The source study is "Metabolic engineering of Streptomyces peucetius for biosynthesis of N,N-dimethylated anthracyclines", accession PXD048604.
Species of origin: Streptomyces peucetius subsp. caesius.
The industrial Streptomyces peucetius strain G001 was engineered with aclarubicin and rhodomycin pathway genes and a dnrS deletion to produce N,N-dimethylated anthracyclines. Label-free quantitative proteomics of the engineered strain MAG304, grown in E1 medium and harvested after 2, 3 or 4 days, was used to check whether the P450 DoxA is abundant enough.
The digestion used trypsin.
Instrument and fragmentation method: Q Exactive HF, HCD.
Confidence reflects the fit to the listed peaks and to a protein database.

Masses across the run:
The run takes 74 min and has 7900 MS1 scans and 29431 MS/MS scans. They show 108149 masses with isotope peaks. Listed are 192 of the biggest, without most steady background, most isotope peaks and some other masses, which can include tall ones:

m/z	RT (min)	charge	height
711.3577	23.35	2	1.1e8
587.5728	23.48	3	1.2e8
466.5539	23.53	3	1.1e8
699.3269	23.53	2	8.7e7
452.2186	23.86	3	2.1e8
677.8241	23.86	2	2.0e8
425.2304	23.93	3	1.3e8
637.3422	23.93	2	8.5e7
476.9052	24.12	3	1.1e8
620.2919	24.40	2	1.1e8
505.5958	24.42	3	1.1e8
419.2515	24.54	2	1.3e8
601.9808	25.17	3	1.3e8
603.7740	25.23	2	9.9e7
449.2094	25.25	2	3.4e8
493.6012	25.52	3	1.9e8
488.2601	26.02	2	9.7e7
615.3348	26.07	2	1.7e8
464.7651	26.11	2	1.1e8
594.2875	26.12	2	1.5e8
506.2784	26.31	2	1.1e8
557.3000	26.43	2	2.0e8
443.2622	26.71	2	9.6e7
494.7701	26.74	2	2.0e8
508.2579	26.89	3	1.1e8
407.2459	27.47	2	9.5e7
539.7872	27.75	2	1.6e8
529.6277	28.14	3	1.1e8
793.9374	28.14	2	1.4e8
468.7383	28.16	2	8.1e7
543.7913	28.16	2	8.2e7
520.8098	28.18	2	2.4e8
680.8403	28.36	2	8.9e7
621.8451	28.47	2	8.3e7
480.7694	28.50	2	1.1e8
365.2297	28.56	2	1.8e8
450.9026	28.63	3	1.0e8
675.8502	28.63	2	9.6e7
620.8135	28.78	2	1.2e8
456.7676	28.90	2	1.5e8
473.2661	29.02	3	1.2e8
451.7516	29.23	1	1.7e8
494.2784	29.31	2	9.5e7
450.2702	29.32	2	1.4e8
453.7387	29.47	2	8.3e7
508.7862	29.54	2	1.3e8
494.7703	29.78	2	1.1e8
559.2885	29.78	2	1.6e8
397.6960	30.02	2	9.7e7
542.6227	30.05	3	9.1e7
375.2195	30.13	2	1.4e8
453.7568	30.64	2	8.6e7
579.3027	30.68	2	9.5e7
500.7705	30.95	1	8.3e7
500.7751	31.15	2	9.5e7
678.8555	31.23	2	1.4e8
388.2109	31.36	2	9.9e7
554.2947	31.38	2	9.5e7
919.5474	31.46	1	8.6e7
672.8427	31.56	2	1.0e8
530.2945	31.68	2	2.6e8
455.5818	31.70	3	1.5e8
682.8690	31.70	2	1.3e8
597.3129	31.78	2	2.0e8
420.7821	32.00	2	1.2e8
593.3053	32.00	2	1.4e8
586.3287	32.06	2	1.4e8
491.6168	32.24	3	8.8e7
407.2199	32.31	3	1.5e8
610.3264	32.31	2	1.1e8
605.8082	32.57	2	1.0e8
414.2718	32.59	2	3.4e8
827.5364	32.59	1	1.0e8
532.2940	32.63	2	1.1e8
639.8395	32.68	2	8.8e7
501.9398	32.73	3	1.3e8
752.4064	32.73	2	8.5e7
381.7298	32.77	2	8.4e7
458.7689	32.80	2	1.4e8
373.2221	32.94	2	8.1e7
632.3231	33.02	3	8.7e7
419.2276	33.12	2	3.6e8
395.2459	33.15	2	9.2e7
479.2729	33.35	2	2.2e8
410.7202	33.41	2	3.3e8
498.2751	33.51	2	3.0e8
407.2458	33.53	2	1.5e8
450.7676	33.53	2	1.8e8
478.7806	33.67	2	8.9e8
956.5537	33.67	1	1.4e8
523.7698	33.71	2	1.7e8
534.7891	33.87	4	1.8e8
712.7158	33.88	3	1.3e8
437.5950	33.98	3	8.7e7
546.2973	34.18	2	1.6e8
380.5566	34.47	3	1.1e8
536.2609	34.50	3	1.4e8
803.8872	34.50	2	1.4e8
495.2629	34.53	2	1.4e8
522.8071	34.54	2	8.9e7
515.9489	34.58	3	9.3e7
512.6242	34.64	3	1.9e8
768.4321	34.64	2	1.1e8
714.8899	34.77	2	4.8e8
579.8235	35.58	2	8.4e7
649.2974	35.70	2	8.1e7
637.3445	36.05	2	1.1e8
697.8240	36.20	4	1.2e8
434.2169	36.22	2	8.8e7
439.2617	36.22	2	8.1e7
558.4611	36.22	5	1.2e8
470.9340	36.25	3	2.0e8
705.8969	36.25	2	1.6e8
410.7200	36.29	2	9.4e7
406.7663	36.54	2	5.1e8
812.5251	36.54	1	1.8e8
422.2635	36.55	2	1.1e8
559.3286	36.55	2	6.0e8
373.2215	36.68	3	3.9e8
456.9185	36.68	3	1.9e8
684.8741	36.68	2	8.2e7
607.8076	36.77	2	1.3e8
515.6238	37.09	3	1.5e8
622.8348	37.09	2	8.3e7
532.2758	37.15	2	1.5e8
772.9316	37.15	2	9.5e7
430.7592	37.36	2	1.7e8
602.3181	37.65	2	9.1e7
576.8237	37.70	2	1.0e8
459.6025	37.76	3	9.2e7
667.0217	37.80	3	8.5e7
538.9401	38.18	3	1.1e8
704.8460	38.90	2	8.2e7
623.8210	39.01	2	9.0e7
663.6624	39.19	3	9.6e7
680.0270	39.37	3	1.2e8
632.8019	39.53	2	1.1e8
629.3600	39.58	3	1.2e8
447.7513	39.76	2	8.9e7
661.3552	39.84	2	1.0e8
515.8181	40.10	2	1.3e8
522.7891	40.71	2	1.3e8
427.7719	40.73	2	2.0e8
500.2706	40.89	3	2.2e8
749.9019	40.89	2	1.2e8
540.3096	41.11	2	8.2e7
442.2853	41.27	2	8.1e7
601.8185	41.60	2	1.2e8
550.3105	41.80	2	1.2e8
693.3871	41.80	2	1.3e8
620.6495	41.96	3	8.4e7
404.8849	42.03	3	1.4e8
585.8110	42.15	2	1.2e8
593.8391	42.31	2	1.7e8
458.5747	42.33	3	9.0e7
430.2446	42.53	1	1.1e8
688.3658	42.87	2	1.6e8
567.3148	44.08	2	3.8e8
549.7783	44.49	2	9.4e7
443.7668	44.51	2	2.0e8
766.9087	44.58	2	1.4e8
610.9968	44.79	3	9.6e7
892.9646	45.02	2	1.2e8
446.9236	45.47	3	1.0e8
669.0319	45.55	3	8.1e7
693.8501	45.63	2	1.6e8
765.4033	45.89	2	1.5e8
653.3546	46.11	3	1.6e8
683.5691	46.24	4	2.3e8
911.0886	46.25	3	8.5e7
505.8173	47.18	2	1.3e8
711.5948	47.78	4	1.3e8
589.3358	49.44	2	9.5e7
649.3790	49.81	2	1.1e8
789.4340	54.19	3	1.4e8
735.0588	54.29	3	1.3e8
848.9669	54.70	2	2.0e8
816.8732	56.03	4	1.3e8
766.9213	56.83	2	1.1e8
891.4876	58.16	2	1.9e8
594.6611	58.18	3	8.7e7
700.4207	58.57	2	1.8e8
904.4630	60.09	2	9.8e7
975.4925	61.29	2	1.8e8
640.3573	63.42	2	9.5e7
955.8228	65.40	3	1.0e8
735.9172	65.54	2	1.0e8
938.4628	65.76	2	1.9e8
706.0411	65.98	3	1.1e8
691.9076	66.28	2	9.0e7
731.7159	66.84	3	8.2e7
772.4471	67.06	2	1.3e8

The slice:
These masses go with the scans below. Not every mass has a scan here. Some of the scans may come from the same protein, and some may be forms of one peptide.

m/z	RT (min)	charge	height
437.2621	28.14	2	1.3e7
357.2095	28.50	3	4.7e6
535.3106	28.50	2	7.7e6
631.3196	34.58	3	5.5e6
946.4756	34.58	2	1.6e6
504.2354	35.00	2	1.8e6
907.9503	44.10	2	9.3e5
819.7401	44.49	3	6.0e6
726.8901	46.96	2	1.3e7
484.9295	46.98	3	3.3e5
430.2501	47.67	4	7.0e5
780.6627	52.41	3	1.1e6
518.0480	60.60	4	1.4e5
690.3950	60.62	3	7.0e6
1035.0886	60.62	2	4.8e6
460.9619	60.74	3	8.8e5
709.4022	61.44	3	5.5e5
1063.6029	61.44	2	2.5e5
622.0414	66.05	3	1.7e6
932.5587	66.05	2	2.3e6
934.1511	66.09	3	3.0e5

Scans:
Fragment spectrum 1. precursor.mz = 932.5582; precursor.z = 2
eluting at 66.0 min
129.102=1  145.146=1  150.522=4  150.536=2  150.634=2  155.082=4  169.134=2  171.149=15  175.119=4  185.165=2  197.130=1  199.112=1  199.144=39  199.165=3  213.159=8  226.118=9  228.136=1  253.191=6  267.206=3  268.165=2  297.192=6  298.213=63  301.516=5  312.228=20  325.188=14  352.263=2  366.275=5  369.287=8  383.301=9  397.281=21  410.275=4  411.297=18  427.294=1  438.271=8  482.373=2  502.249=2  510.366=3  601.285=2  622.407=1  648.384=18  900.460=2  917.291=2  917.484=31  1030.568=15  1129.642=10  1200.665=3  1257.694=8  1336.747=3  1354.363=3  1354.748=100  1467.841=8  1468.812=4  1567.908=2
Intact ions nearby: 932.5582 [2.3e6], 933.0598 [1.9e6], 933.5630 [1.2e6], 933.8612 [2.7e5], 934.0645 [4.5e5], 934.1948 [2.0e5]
Fragment ions: 175.119 = y1 +R; 648.384 = y6; 917.484 = y9 +PGD; 1030.568 = y10 +L; 1129.642 = y11 +V; 1200.665 = y12 +A; 1257.694 = y13 +G; 1354.748 = y14 +P; 1467.841 = y15 +L; 199.144 = b2 +VV; 298.213 = b3 +V; 397.281 = b4 +V; 510.366 = b5 +L; 900.460 = y9-17; 1336.747 = y14-18; 171.149 = a2; 369.287 = a4; 482.373 = a5; 155.082 = PG internal; 185.165 = VL-28 internal; 213.159 = VL internal; 226.118 = PGA internal; 228.136 = GAV internal; 268.165 = LPG internal; 312.228 = VVL internal; 325.188 = PGAV internal; 411.297 = VVVL internal; 438.271 = PGAVL internal
Peptide call: VVVVLPGAVLPGDFAIAAR (99%)

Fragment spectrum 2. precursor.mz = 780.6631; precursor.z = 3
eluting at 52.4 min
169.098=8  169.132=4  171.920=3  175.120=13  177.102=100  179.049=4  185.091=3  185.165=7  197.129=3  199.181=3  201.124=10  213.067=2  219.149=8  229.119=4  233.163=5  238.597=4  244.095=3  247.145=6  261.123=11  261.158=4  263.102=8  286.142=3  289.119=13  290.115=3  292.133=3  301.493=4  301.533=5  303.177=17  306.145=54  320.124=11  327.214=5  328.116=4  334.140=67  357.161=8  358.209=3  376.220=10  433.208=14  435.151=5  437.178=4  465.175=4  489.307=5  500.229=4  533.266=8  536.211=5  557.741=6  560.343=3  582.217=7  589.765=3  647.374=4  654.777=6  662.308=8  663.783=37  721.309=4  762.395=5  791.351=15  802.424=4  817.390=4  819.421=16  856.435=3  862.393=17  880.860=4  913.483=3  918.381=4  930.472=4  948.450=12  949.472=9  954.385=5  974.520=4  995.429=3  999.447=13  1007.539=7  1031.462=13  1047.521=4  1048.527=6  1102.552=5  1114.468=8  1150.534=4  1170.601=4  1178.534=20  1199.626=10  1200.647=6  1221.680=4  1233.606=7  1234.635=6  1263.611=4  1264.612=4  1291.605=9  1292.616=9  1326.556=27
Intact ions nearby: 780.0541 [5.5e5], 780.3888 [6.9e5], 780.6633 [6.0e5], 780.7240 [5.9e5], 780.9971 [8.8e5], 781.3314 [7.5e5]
Fragment ions: nothing assigned
Peptide call: no confident match

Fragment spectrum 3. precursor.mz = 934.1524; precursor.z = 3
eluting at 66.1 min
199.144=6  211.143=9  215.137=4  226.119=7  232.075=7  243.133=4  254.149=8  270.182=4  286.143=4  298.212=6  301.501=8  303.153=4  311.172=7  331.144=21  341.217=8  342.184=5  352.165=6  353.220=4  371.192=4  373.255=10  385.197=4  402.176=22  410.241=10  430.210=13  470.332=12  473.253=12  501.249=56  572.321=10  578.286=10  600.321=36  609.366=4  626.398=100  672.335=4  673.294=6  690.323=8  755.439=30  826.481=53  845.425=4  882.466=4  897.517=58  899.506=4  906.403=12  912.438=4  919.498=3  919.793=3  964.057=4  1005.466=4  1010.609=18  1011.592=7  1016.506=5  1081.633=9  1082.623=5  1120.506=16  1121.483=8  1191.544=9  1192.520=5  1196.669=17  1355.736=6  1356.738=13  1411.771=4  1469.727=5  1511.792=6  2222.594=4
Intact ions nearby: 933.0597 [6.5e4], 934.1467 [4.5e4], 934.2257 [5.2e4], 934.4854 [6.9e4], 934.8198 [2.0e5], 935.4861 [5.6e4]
Fragment ions: 373.255 = y3 +VVR; 626.398 = y6 +PGV; 755.439 = y7 +E; 826.481 = y8 +A; 897.517 = y9 +A; 1010.609 = y10 +L; 1081.633 = y11 +A; 1196.669 = y12 +D; 1511.792 = y15 +TDV; 270.182 = b3 +VAV; 430.210 = b4 +C[Carbamidomethyl]; 501.249 = b5 +A; 600.321 = b6 +V; 609.366 = y6-17; 473.253 = a5; 572.321 = a6; 199.144 = VV internal; 211.143 = PL internal; 232.075 = C[Carbamidomethyl]A internal; 254.149 = PGV internal; 298.212 = VVV internal; 331.144 = AVC[Carbamidomethyl] internal; 342.184 = PLM internal; 353.220 = PGVV internal; 371.192 = DALA internal; 690.323 = PLMSNF internal
Peptide call: VAVC[Carbamidomethyl]AVPLMSNFTDVDALAAEPGVVVR (99%)

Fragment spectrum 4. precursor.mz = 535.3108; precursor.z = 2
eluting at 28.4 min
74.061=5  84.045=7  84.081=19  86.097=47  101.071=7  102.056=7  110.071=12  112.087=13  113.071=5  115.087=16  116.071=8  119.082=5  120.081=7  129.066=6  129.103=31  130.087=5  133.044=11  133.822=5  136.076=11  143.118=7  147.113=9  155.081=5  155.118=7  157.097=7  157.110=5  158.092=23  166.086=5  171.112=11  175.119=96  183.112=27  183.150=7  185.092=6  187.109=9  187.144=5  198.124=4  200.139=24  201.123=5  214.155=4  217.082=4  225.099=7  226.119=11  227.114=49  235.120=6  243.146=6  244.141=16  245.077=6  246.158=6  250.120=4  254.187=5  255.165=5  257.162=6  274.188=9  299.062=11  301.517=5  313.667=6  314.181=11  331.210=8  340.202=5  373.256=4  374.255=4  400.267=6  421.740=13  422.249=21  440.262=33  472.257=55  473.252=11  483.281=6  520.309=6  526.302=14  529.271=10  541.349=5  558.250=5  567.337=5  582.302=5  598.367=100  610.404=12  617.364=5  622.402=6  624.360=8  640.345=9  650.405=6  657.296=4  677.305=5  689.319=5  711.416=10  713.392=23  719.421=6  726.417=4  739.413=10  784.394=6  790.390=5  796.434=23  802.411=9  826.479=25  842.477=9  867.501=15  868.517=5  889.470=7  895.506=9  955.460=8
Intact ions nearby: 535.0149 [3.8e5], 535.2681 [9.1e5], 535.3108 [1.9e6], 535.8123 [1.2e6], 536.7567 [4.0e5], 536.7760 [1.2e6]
Fragment ions: 175.119 = y1 +R; 274.188 = y2 +V; 331.210 = y3 +G; 541.349 = y5 +PI; 598.367 = y6 +G; 713.392 = y7 +D; 826.479 = y8 +L; 244.141 = b2 +SR; 472.257 = b4 +LD; 529.271 = b5 +G; 313.667 = b6^2 +P; 739.413 = b7 +I; 796.434 = b8 +G; 895.506 = b9 +V; 157.110 = y1-18; 158.092 = y1-17; 257.162 = y2-17; 314.181 = y3-17; 483.281 = y9-17^2; 227.114 = b2-17; 340.202 = b3-17; 711.416 = a7; 526.302 = precursor-18^2; 129.103 = GV-28 internal; 143.118 = IG-28 internal; 155.081 = GP internal; 157.097 = GV internal; 171.112 = IG internal; 86.097 = immonium L/I; 112.087 = immonium R-17
Peptide call: SRLDGPIGVR (99%)

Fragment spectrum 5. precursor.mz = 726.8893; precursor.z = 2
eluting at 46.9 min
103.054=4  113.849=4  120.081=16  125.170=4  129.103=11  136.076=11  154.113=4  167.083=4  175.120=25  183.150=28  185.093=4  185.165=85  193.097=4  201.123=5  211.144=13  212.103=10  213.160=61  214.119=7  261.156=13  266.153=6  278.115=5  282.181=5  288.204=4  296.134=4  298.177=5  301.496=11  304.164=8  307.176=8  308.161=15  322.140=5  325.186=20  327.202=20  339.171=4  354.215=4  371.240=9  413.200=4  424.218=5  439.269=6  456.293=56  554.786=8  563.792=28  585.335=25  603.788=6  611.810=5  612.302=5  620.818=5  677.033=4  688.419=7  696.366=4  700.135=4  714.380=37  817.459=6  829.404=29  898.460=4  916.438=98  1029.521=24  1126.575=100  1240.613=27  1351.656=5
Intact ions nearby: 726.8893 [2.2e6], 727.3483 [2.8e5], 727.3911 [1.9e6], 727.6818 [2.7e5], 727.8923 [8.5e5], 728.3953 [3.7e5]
Fragment ions: 175.120 = y1 +R; 288.204 = y2 +L; 456.293 = y4 +PA; 585.335 = y5 +E; 714.380 = y6 +E; 829.404 = y7 +D; 916.438 = y8 +S; 1029.521 = y9 +L; 1126.575 = y10 +P; 563.792 = y10^2; 1240.613 = y11 +N; 620.818 = y11^2; 213.160 = b2 +LV; 327.202 = b3 +N; 439.269 = y4-17; 696.366 = y6-18; 554.786 = y10-18^2; 611.810 = y11-18^2; 612.302 = y11-17^2; 185.165 = a2; 183.150 = PL-28 internal; 201.123 = LS internal; 211.144 = PL internal; 212.103 = NP internal; 214.119 = VN internal; 282.181 = PAL internal; 298.177 = PLS internal; 325.186 = NPL internal
Peptide call: LVNPLSDEEPALR (99%)

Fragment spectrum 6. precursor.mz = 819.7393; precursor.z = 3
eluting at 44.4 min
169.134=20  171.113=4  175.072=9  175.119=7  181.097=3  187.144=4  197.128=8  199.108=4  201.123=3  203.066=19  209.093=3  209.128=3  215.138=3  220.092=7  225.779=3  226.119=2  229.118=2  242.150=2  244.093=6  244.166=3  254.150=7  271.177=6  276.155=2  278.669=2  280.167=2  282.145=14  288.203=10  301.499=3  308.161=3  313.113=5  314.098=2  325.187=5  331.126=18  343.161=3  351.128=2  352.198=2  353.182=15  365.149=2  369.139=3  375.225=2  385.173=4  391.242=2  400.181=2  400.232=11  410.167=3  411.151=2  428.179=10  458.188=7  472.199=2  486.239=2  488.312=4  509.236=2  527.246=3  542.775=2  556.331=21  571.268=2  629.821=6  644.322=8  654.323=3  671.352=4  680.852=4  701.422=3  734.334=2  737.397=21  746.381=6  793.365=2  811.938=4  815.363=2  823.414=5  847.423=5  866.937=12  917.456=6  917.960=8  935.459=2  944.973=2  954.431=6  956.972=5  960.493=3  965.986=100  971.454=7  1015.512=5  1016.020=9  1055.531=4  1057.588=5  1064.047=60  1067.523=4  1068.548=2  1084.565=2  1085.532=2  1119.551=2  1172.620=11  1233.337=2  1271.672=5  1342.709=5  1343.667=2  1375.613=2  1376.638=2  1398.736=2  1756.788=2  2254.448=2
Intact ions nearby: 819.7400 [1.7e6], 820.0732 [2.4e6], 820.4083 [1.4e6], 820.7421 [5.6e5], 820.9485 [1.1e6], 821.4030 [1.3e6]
Fragment ions: 175.119 = y1 +R; 400.232 = y3 +PQ; 556.331 = y4 +R; 278.669 = y4^2; 671.352 = y5 +D; 971.454 = y9; 486.239 = y9^2; 1084.565 = y10 +I; 542.775 = y10^2; 680.852 = y12^2 +YL; 737.397 = y13^2 +I; 823.414 = y15^2 +GD; 866.937 = y16^2 +S; 917.456 = y17^2 +T; 965.986 = y18^2 +P; 1015.512 = y19^2 +V; 1064.047 = y20^2 +P; 203.066 = b2 +SD; 331.126 = b3 +Q; 428.179 = b4 +P; 527.246 = b5 +V; 654.323 = y5-17; 954.431 = y9-17; 1067.523 = y10-17; 1343.667 = y12-17; 956.972 = y18-18^2; 1055.531 = y20-17^2; 1119.551 = y21-17^2; 313.113 = b3-18; 314.098 = b3-17; 410.167 = b4-18; 411.151 = b4-17; 509.236 = b5-18; 175.072 = a2; 400.181 = a4; 169.134 = PV-28 internal; 171.113 = IG internal; 181.097 = PT-18 internal; 197.128 = PV internal; 199.108 = PT internal; 201.123 = DI-28 internal; 226.119 = QP internal; 229.118 = DI internal; 244.093 = DQ internal; 325.187 = QPV internal; 343.161 = PTSG internal; 458.188 = PTSGD internal; 917.960 = y17^2 isotope; 1016.020 = y19^2 isotope
Peptide call: SDQPVPTSGDIYLIGGGEDRPQR (99%)

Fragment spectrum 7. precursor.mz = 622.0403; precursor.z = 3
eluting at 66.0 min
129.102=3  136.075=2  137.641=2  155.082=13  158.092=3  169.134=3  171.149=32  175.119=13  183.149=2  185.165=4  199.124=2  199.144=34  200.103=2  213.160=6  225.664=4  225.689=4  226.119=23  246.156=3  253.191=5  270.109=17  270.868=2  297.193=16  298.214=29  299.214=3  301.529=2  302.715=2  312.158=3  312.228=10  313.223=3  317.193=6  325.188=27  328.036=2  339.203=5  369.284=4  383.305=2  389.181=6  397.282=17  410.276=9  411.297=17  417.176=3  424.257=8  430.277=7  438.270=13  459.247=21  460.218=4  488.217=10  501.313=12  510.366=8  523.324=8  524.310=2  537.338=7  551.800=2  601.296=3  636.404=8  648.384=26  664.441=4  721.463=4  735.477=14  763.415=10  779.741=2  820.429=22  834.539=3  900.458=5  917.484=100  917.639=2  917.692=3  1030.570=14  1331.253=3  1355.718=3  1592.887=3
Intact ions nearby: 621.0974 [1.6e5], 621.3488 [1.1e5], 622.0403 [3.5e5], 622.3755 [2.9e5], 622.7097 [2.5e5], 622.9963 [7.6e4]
Same neutral mass as scan 1, in a different charge state and at about the same time. The peaks in common include scan 1's b2, b3, b4, b5, y1, y6, y9 and y10.
Fragment ions: 175.119 = y1 +R; 246.156 = y2 +A; 317.193 = y3 +A; 430.277 = y4 +I; 501.313 = y5 +A; 648.384 = y6 +F; 763.415 = y7 +D; 820.429 = y8 +G; 917.484 = y9 +P; 459.247 = y9^2; 1030.570 = y10 +L; 199.144 = b2 +VV; 298.214 = b3 +V; 397.282 = b4 +V; 510.366 = b5 +L; 664.441 = b7 +PG; 735.477 = b8 +A; 834.539 = b9 +V; 158.092 = y1-17; 900.458 = y9-17; 171.149 = a2; 369.284 = a4; 155.082 = PG internal; 185.165 = VL-28 internal; 213.160 = VL internal; 226.119 = PGA internal; 270.109 = PGD internal; 312.228 = VVL internal; 325.188 = PGAV internal; 339.203 = LPGA internal; 411.297 = VVVL internal; 417.176 = PGDF internal; 438.270 = PGAVL internal; 488.217 = PGDFA internal; 601.296 = PGDFAI internal
Peptide call: VVVVLPGAVLPGDFAIAAR (99%)

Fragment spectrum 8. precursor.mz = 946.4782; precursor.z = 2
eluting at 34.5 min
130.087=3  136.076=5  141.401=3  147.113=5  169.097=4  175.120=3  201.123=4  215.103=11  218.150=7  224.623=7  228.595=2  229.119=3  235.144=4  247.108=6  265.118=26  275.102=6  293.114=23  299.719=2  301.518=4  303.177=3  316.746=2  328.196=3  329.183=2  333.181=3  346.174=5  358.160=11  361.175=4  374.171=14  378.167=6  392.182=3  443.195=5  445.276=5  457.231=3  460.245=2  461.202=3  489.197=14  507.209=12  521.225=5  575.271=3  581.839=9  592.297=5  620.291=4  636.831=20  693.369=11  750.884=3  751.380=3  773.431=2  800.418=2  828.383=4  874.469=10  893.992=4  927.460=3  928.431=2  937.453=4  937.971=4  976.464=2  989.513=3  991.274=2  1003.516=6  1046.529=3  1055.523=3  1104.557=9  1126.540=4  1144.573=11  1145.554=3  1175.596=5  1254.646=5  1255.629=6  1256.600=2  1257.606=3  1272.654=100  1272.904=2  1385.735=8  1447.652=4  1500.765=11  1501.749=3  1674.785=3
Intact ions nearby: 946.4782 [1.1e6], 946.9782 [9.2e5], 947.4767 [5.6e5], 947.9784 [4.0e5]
Fragment ions: 147.113 = y1 +K; 218.150 = y2 +A; 445.276 = y4 +VQ; 773.431 = y7 +GRD; 874.469 = y8 +T; 1003.516 = y9 +E; 1104.557 = y10 +T; 1175.596 = y11 +A; 1272.654 = y12 +P; 636.831 = y12^2; 1385.735 = y13 +L; 693.369 = y13^2; 1500.765 = y14 +D; 750.884 = y14^2; 800.418 = y15^2 +V; 293.114 = b2 +EY; 392.182 = b3 +V; 507.209 = b4 +D; 620.291 = b5 +L; 1447.652 = b13; 1674.785 = b15 +VQ; 130.087 = y1-17; 201.123 = y2-17; 328.196 = y3-18; 329.183 = y3-17; 1254.646 = y12-18; 1255.629 = y12-17; 275.102 = b2-18; 374.171 = b3-18; 489.197 = b4-18; 265.118 = a2; 592.297 = a5; 937.971 = precursor-17^2; 169.097 = PA internal; 215.103 = VD internal; 229.119 = DL internal; 378.167 = YVD internal; 136.076 = immonium Y; 751.380 = y14^2 isotope
Peptide call: EYVDLPATETGRDVQAK (99%)

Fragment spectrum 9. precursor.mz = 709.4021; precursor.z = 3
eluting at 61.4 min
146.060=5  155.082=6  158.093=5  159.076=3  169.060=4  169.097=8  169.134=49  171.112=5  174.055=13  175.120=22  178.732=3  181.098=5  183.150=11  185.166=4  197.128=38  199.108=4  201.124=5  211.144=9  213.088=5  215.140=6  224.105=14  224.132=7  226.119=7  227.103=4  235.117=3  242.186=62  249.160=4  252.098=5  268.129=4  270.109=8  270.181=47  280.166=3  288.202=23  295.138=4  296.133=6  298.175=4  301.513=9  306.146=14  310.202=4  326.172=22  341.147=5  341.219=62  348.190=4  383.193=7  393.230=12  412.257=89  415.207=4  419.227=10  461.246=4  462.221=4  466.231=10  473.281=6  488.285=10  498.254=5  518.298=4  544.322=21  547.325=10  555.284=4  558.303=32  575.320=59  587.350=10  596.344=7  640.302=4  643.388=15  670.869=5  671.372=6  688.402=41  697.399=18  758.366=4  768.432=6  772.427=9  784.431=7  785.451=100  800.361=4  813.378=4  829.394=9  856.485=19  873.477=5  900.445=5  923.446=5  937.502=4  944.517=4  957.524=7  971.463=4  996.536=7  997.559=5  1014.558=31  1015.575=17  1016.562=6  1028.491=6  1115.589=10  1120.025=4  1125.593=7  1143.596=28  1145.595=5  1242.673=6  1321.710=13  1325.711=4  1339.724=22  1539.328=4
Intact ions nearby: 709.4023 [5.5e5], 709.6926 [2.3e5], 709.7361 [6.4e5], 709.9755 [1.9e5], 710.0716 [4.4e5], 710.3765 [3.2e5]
Fragment ions: 175.120 = y1 +R; 288.202 = y2 +L; 488.285 = y4 +AE; 587.350 = y5 +V; 785.451 = y7 +PT; 393.230 = y7^2; 856.485 = y8 +A; 957.524 = y9 +T; 1014.558 = y10 +G; 1143.596 = y11 +E; 1242.673 = y12 +V; 1339.724 = y13 +P; 270.181 = b2 +[Carbamidomethyl]-VL; 341.219 = b3 +A; 412.257 = b4 +A; 575.320 = b5 +Y; 688.402 = b6 +I; 158.093 = y1-17; 671.372 = y6-17; 768.432 = y7-17; 996.536 = y10-18; 1125.593 = y11-18; 1321.710 = y13-18; 242.186 = a2; 547.325 = a5; 159.076 = GT internal; 169.097 = AP internal; 169.134 = VP-28 internal; 171.112 = VA internal; 181.098 = PT-18 internal; 197.128 = VP internal; 199.108 = PT internal; 201.124 = TV internal; 280.166 = PTV-18 internal; 298.175 = PTV internal; 306.146 = AAY internal; 326.172 = PVE internal; 348.190 = AYI internal; 383.193 = PVEG internal; 419.227 = LAAY internal; 498.254 = PTVAE internal
Peptide call: [Carbamidomethyl]-VLAAYIVPVEGTAPTVAELR (75%) / anything else (25%)

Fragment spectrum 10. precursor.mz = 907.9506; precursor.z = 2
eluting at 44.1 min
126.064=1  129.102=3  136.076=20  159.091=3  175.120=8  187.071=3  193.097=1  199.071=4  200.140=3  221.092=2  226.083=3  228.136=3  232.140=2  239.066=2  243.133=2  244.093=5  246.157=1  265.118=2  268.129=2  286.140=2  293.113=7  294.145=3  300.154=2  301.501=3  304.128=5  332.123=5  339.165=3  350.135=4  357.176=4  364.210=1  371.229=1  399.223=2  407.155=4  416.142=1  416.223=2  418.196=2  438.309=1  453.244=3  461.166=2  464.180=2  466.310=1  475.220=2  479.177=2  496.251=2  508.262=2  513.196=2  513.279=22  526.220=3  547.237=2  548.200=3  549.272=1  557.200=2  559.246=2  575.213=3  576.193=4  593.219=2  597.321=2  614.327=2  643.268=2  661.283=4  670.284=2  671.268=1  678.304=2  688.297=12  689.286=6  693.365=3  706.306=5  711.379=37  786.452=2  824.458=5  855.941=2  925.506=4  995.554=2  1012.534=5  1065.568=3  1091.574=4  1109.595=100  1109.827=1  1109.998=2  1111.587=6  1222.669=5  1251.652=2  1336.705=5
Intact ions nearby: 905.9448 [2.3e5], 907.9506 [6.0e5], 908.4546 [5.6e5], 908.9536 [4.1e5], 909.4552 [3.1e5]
Fragment ions: 175.120 = y1 +R; 232.140 = y2 +G; 416.223 = y4 +PS; 513.279 = y5 +P; 614.327 = y6 +T; 711.379 = y7 +P; 824.458 = y8 +L; 925.506 = y9 +T; 1012.534 = y10 +S; 1109.595 = y11 +P; 1222.669 = y12 +L; 1336.705 = y13 +N; 187.071 = b2 +EG; 350.135 = b3 +Y; 479.177 = b4 +E; 593.219 = b5 +N; 706.306 = b6 +L; 496.251 = y5-17; 693.365 = y7-18; 1091.574 = y11-18; 332.123 = b3-18; 461.166 = b4-18; 575.213 = b5-18; 576.193 = b5-17; 688.297 = b6-18; 689.286 = b6-17; 678.304 = a6; 193.097 = GY-28 internal; 200.140 = NL-28 internal; 221.092 = GY internal; 226.083 = EN-18 internal; 228.136 = NL internal; 244.093 = EN internal; 265.118 = YE-28 internal; 268.129 = PST-18 internal; 286.140 = PST internal; 293.113 = YE internal; 339.165 = PPSG internal; 357.176 = ENL internal; 399.223 = LPST internal; 407.155 = YEN internal; 464.180 = GYEN internal; 597.321 = PSTLPT internal; 136.076 = immonium Y
Peptide call: EGYENLPSTLPTPPSGR (99%)

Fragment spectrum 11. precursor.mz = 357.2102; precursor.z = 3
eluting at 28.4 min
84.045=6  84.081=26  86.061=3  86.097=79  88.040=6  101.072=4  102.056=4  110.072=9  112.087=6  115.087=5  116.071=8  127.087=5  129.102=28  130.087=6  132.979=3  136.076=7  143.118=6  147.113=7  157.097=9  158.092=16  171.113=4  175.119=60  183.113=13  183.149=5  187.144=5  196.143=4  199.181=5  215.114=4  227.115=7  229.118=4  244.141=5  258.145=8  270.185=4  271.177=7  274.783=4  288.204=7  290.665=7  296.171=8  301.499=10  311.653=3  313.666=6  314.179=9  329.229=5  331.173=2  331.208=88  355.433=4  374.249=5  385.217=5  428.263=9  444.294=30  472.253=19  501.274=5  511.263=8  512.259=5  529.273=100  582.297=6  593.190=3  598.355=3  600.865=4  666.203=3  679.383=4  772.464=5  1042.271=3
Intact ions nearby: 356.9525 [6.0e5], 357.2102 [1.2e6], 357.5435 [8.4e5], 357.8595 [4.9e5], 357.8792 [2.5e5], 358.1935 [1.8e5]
Same neutral mass as scan 4, at another charge and at about the same time. Recurring here: that scan's b2, b4, b5, b6^2, y1 and y3.
Fragment ions: 175.119 = y1 +R; 331.208 = y3 +GV; 444.294 = y4 +I; 271.177 = y5^2 +P; 244.141 = b2 +SR; 472.253 = b4 +LD; 529.273 = b5 +G; 313.666 = b6^2 +P; 158.092 = y1-17; 314.179 = y3-17; 227.115 = b2-17; 511.263 = b5-18; 329.229 = a3; 129.102 = GV-28 internal; 143.118 = IG-28 internal; 157.097 = GV internal; 171.113 = IG internal; 229.118 = LD internal; 385.217 = RLD internal; 86.097 = immonium L/I; 88.040 = immonium D; 112.087 = immonium R-17
Peptide call: SRLDGPIGVR (99%)

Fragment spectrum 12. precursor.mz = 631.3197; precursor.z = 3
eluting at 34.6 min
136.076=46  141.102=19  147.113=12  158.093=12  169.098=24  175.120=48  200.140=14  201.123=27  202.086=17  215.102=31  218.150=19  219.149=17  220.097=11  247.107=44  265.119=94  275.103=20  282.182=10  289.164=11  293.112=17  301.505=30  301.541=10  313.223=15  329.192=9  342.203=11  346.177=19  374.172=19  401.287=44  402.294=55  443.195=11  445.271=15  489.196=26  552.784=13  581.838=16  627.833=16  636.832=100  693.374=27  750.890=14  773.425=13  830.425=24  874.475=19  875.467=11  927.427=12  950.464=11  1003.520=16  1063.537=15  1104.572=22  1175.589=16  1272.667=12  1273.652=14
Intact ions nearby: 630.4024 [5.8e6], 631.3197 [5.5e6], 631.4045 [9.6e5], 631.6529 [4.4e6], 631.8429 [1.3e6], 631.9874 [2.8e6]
The same neutral mass as scan 8, at another charge and at about the same time. The peaks in common include scan 8's y8, y9, y10, y11, y12, y12^2, y13^2 and y14^2.
Fragment ions: 147.113 = y1 +K; 218.150 = y2 +A; 445.271 = y4 +VQ; 773.425 = y7 +GRD; 874.475 = y8 +T; 1003.520 = y9 +E; 1104.572 = y10 +T; 552.784 = y10^2; 1175.589 = y11 +A; 1272.667 = y12 +P; 636.832 = y12^2; 693.374 = y13^2 +L; 750.890 = y14^2 +D; 293.112 = b2 +EY; 200.140 = y2-18; 201.123 = y2-17; 627.833 = y12-18^2; 275.103 = b2-18; 374.172 = b3-18; 489.196 = b4-18; 265.119 = a2; 141.102 = PA-28 internal; 169.098 = PA internal; 215.102 = VD internal; 282.182 = LPA internal; 136.076 = immonium Y
Peptide call: EYVDLPATETGRDVQAK (99%)

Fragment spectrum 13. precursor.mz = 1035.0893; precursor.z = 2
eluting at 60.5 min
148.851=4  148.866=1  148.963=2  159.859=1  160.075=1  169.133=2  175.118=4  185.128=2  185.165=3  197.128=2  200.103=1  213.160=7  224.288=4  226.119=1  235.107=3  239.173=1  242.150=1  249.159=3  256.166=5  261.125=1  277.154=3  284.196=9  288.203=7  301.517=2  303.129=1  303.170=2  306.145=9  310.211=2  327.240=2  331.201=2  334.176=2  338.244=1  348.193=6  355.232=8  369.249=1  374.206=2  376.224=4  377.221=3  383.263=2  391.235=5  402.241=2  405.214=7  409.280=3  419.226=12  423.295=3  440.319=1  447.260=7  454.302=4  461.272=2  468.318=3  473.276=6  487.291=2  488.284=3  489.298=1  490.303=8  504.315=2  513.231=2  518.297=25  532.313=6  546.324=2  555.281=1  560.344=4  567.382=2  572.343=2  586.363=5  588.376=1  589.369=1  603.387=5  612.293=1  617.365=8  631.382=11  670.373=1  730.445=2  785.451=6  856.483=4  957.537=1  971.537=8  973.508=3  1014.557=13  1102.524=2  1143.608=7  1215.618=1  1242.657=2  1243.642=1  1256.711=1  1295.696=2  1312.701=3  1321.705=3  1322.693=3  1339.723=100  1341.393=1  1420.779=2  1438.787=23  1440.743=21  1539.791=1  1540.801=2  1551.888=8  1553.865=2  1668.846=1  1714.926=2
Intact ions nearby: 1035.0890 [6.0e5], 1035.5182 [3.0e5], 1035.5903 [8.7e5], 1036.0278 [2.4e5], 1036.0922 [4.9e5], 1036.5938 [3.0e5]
Fragment ions: 175.118 = y1 +R; 288.203 = y2 +L; 488.284 = y4 +AE; 785.451 = y7 +PTV; 856.483 = y8 +A; 957.537 = y9 +T; 1014.557 = y10 +G; 1143.608 = y11 +E; 1242.657 = y12 +V; 1339.723 = y13 +P; 670.373 = y13^2; 1438.787 = y14 +V; 1551.888 = y15 +I; 1714.926 = y16 +Y; 213.160 = b2 +VL; 284.196 = b3 +A; 355.232 = b4 +A; 518.297 = b5 +Y; 631.382 = b6 +I; 730.445 = b7 +V; 1321.705 = y13-18; 1322.693 = y13-17; 1420.779 = y14-18; 185.165 = a2; 327.240 = a4; 490.303 = a5; 603.387 = a6; 169.133 = VP-28 internal; 185.128 = LA internal; 197.128 = VP internal; 235.107 = AY internal; 249.159 = YI-28 internal; 256.166 = LAA internal; 277.154 = YI internal; 306.145 = AAY internal; 310.211 = IVP internal; 348.193 = AYI internal; 376.224 = YIV internal; 409.280 = IVPV internal; 419.226 = LAAY internal; 447.260 = AYIV internal; 473.276 = YIVP internal; 555.281 = PVEGTA internal
Peptide call: VLAAYIVPVEGTAPTVAELR (99%)

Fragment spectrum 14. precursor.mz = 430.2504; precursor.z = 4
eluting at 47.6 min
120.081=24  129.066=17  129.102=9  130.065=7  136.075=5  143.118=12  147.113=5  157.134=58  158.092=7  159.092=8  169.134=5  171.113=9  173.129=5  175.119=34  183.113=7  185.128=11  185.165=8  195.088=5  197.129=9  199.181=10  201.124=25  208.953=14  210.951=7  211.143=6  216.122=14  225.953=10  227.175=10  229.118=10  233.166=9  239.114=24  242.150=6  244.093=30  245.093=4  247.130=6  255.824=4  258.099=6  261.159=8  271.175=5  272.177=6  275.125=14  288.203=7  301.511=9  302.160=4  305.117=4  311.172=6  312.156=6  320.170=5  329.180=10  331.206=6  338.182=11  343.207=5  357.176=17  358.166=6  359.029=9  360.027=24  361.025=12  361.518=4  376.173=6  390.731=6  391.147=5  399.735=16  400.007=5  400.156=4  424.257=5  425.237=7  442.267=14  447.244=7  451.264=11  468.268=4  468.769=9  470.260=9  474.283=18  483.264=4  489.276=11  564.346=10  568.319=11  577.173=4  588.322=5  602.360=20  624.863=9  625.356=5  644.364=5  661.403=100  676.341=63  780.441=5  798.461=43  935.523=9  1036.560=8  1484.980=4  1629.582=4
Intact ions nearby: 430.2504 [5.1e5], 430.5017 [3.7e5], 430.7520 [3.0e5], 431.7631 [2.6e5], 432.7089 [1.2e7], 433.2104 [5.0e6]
Fragment ions: 175.119 = y1 +R; 288.203 = y2 +L; 451.264 = y3 +Y; 564.346 = y4 +L; 661.403 = y5 +P; 331.206 = y5^2; 798.461 = y6 +H; 399.735 = y6^2; 935.523 = y7 +H; 468.268 = y7^2; 1036.560 = y8 +T; 568.319 = y9^2 +V; 624.863 = y10^2 +L; 171.113 = b2 +LG; 242.150 = b3 +A; 357.176 = b4 +D; 470.260 = b5 +L; 158.092 = y1-17; 271.175 = y2-17; 644.364 = y5-17; 625.356 = b12-18^2; 143.118 = a2; 329.180 = a4; 442.267 = a5; 244.093 = GAD internal; 320.170 = VTH-18 internal; 338.182 = VTH internal; 376.173 = THH internal; 136.075 = immonium Y
Peptide call: LGADLLVTHHPLYLR (99%)

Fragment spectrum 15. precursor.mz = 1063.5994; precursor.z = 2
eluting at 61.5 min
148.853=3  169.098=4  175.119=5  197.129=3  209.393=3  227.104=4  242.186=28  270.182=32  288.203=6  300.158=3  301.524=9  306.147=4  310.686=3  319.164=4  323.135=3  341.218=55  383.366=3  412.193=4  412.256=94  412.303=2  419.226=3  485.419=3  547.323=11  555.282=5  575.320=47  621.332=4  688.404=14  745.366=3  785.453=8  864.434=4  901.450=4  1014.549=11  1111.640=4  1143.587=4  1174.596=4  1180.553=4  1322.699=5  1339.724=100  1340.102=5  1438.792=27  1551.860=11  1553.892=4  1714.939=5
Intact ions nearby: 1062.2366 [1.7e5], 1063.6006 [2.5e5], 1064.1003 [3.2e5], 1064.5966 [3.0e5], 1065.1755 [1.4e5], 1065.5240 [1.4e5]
Relative to scan 13, the neutral mass is about 57.02 Da heavier. The peaks in common include that scan's y1, y2, y7, y10, y13 and y16. Moved by the same mass: that scan's b2 to 270.182, b3 to 341.218, b4 to 412.256, b5 to 575.320, b6 to 688.404.
Fragment ions: 175.119 = y1 +R; 288.203 = y2 +L; 785.453 = y7; 1014.549 = y10 +GTA; 1339.724 = y13 +PVE; 1714.939 = y16 +YIV; 270.182 = b2 +[Carbamidomethyl]-VL; 341.218 = b3 +A; 412.256 = b4 +A; 575.320 = b5 +Y; 688.404 = b6 +I; 1438.792 = b14; 1322.699 = y13-17; 242.186 = a2; 547.323 = a5; 169.098 = AP internal; 197.129 = VP internal; 300.158 = VAE internal; 306.147 = AAY internal
Peptide call: [Carbamidomethyl]-VLAAYIVPVEGTAPTVAELR (75%) / anything else (25%)

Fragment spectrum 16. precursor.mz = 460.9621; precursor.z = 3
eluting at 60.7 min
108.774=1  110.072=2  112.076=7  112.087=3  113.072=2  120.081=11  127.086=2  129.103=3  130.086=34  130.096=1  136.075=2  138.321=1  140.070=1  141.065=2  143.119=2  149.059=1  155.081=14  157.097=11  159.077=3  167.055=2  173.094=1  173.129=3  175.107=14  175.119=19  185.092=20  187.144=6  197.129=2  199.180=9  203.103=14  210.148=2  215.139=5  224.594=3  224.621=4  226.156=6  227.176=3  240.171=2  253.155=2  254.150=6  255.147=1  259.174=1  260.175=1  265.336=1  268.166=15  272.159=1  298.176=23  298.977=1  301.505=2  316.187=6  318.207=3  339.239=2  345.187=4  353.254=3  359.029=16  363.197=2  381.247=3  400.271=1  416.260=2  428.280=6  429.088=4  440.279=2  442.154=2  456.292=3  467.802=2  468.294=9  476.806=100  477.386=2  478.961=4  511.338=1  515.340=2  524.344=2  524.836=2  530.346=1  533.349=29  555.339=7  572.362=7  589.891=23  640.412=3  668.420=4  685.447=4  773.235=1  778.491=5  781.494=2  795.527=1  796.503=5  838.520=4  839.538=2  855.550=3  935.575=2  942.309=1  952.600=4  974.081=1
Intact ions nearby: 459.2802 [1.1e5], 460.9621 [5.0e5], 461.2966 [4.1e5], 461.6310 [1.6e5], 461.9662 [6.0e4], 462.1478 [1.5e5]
Fragment ions: 175.119 = y1 +R; 515.340 = y4 +ALR; 572.362 = y5 +G; 685.447 = y6 +L; 855.550 = y8 +GL; 428.280 = y8^2; 952.600 = y9 +P; 476.806 = y9^2; 533.349 = y10^2 +L; 589.891 = y11^2 +L; 640.412 = y12^2 +T; 203.103 = b2 +TT; 316.187 = b3 +L; 555.339 = y5-17; 668.420 = y6-17; 838.520 = y8-17; 935.575 = y9-17; 468.294 = y9-17^2; 524.836 = y10-17^2; 185.092 = b2-18; 298.176 = b3-18; 175.107 = a2; 127.086 = PG-28 internal; 155.081 = PG internal; 187.144 = TL-28 internal; 197.129 = TL-18 internal; 199.180 = LL-28 internal; 215.139 = TL internal; 227.176 = LL internal; 268.166 = LPG internal; 381.247 = LLPG internal; 112.087 = immonium R-17
Peptide call: TTLLPGLLGALRR (99%)

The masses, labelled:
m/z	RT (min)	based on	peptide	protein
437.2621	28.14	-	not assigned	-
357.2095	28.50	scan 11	SRLDGPIGVR	pheT
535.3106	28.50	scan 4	SRLDGPIGVR	pheT
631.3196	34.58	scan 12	EYVDLPATETGRDVQAK	pheT
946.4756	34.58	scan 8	EYVDLPATETGRDVQAK	pheT
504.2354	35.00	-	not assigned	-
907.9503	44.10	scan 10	EGYENLPSTLPTPPSGR	pheT
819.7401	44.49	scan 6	SDQPVPTSGDIYLIGGGEDRPQR	-
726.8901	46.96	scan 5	LVNPLSDEEPALR	pheT
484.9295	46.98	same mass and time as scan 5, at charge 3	LVNPLSDEEPALR	pheT
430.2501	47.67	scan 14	LGADLLVTHHPLYLR	GTP cyclohydrolase 1 type 2 homolog (A0ABY6I497)
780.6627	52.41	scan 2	not assigned	-
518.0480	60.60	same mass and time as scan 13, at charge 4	VLAAYIVPVEGTAPTVAELR	-
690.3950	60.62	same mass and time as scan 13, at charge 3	VLAAYIVPVEGTAPTVAELR	-
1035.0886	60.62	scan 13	VLAAYIVPVEGTAPTVAELR	-
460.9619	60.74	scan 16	TTLLPGLLGALRR	pheT
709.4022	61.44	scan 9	[Carbamidomethyl]-VLAAYIVPVEGTAPTVAELR (uncertain)	-
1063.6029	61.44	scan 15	[Carbamidomethyl]-VLAAYIVPVEGTAPTVAELR (uncertain)	-
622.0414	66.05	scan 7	VVVVLPGAVLPGDFAIAAR	pheT
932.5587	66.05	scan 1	VVVVLPGAVLPGDFAIAAR	pheT
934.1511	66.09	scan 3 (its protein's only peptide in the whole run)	VAVC[Carbamidomethyl]AVPLMSNFTDVDALAAEPGVVVR	cobQ (rests on one peptide)

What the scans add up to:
- Scans 1, 4, 5, 7, 8, 10, 11, 12 and 16: 6 peptides of Phenylalanine--tRNA ligase beta subunit (pheT, A0ABY6I5A8). These scans cover residues 10-26, 98-116, 279-288, 481-497 and 549-574 of its 837 residues.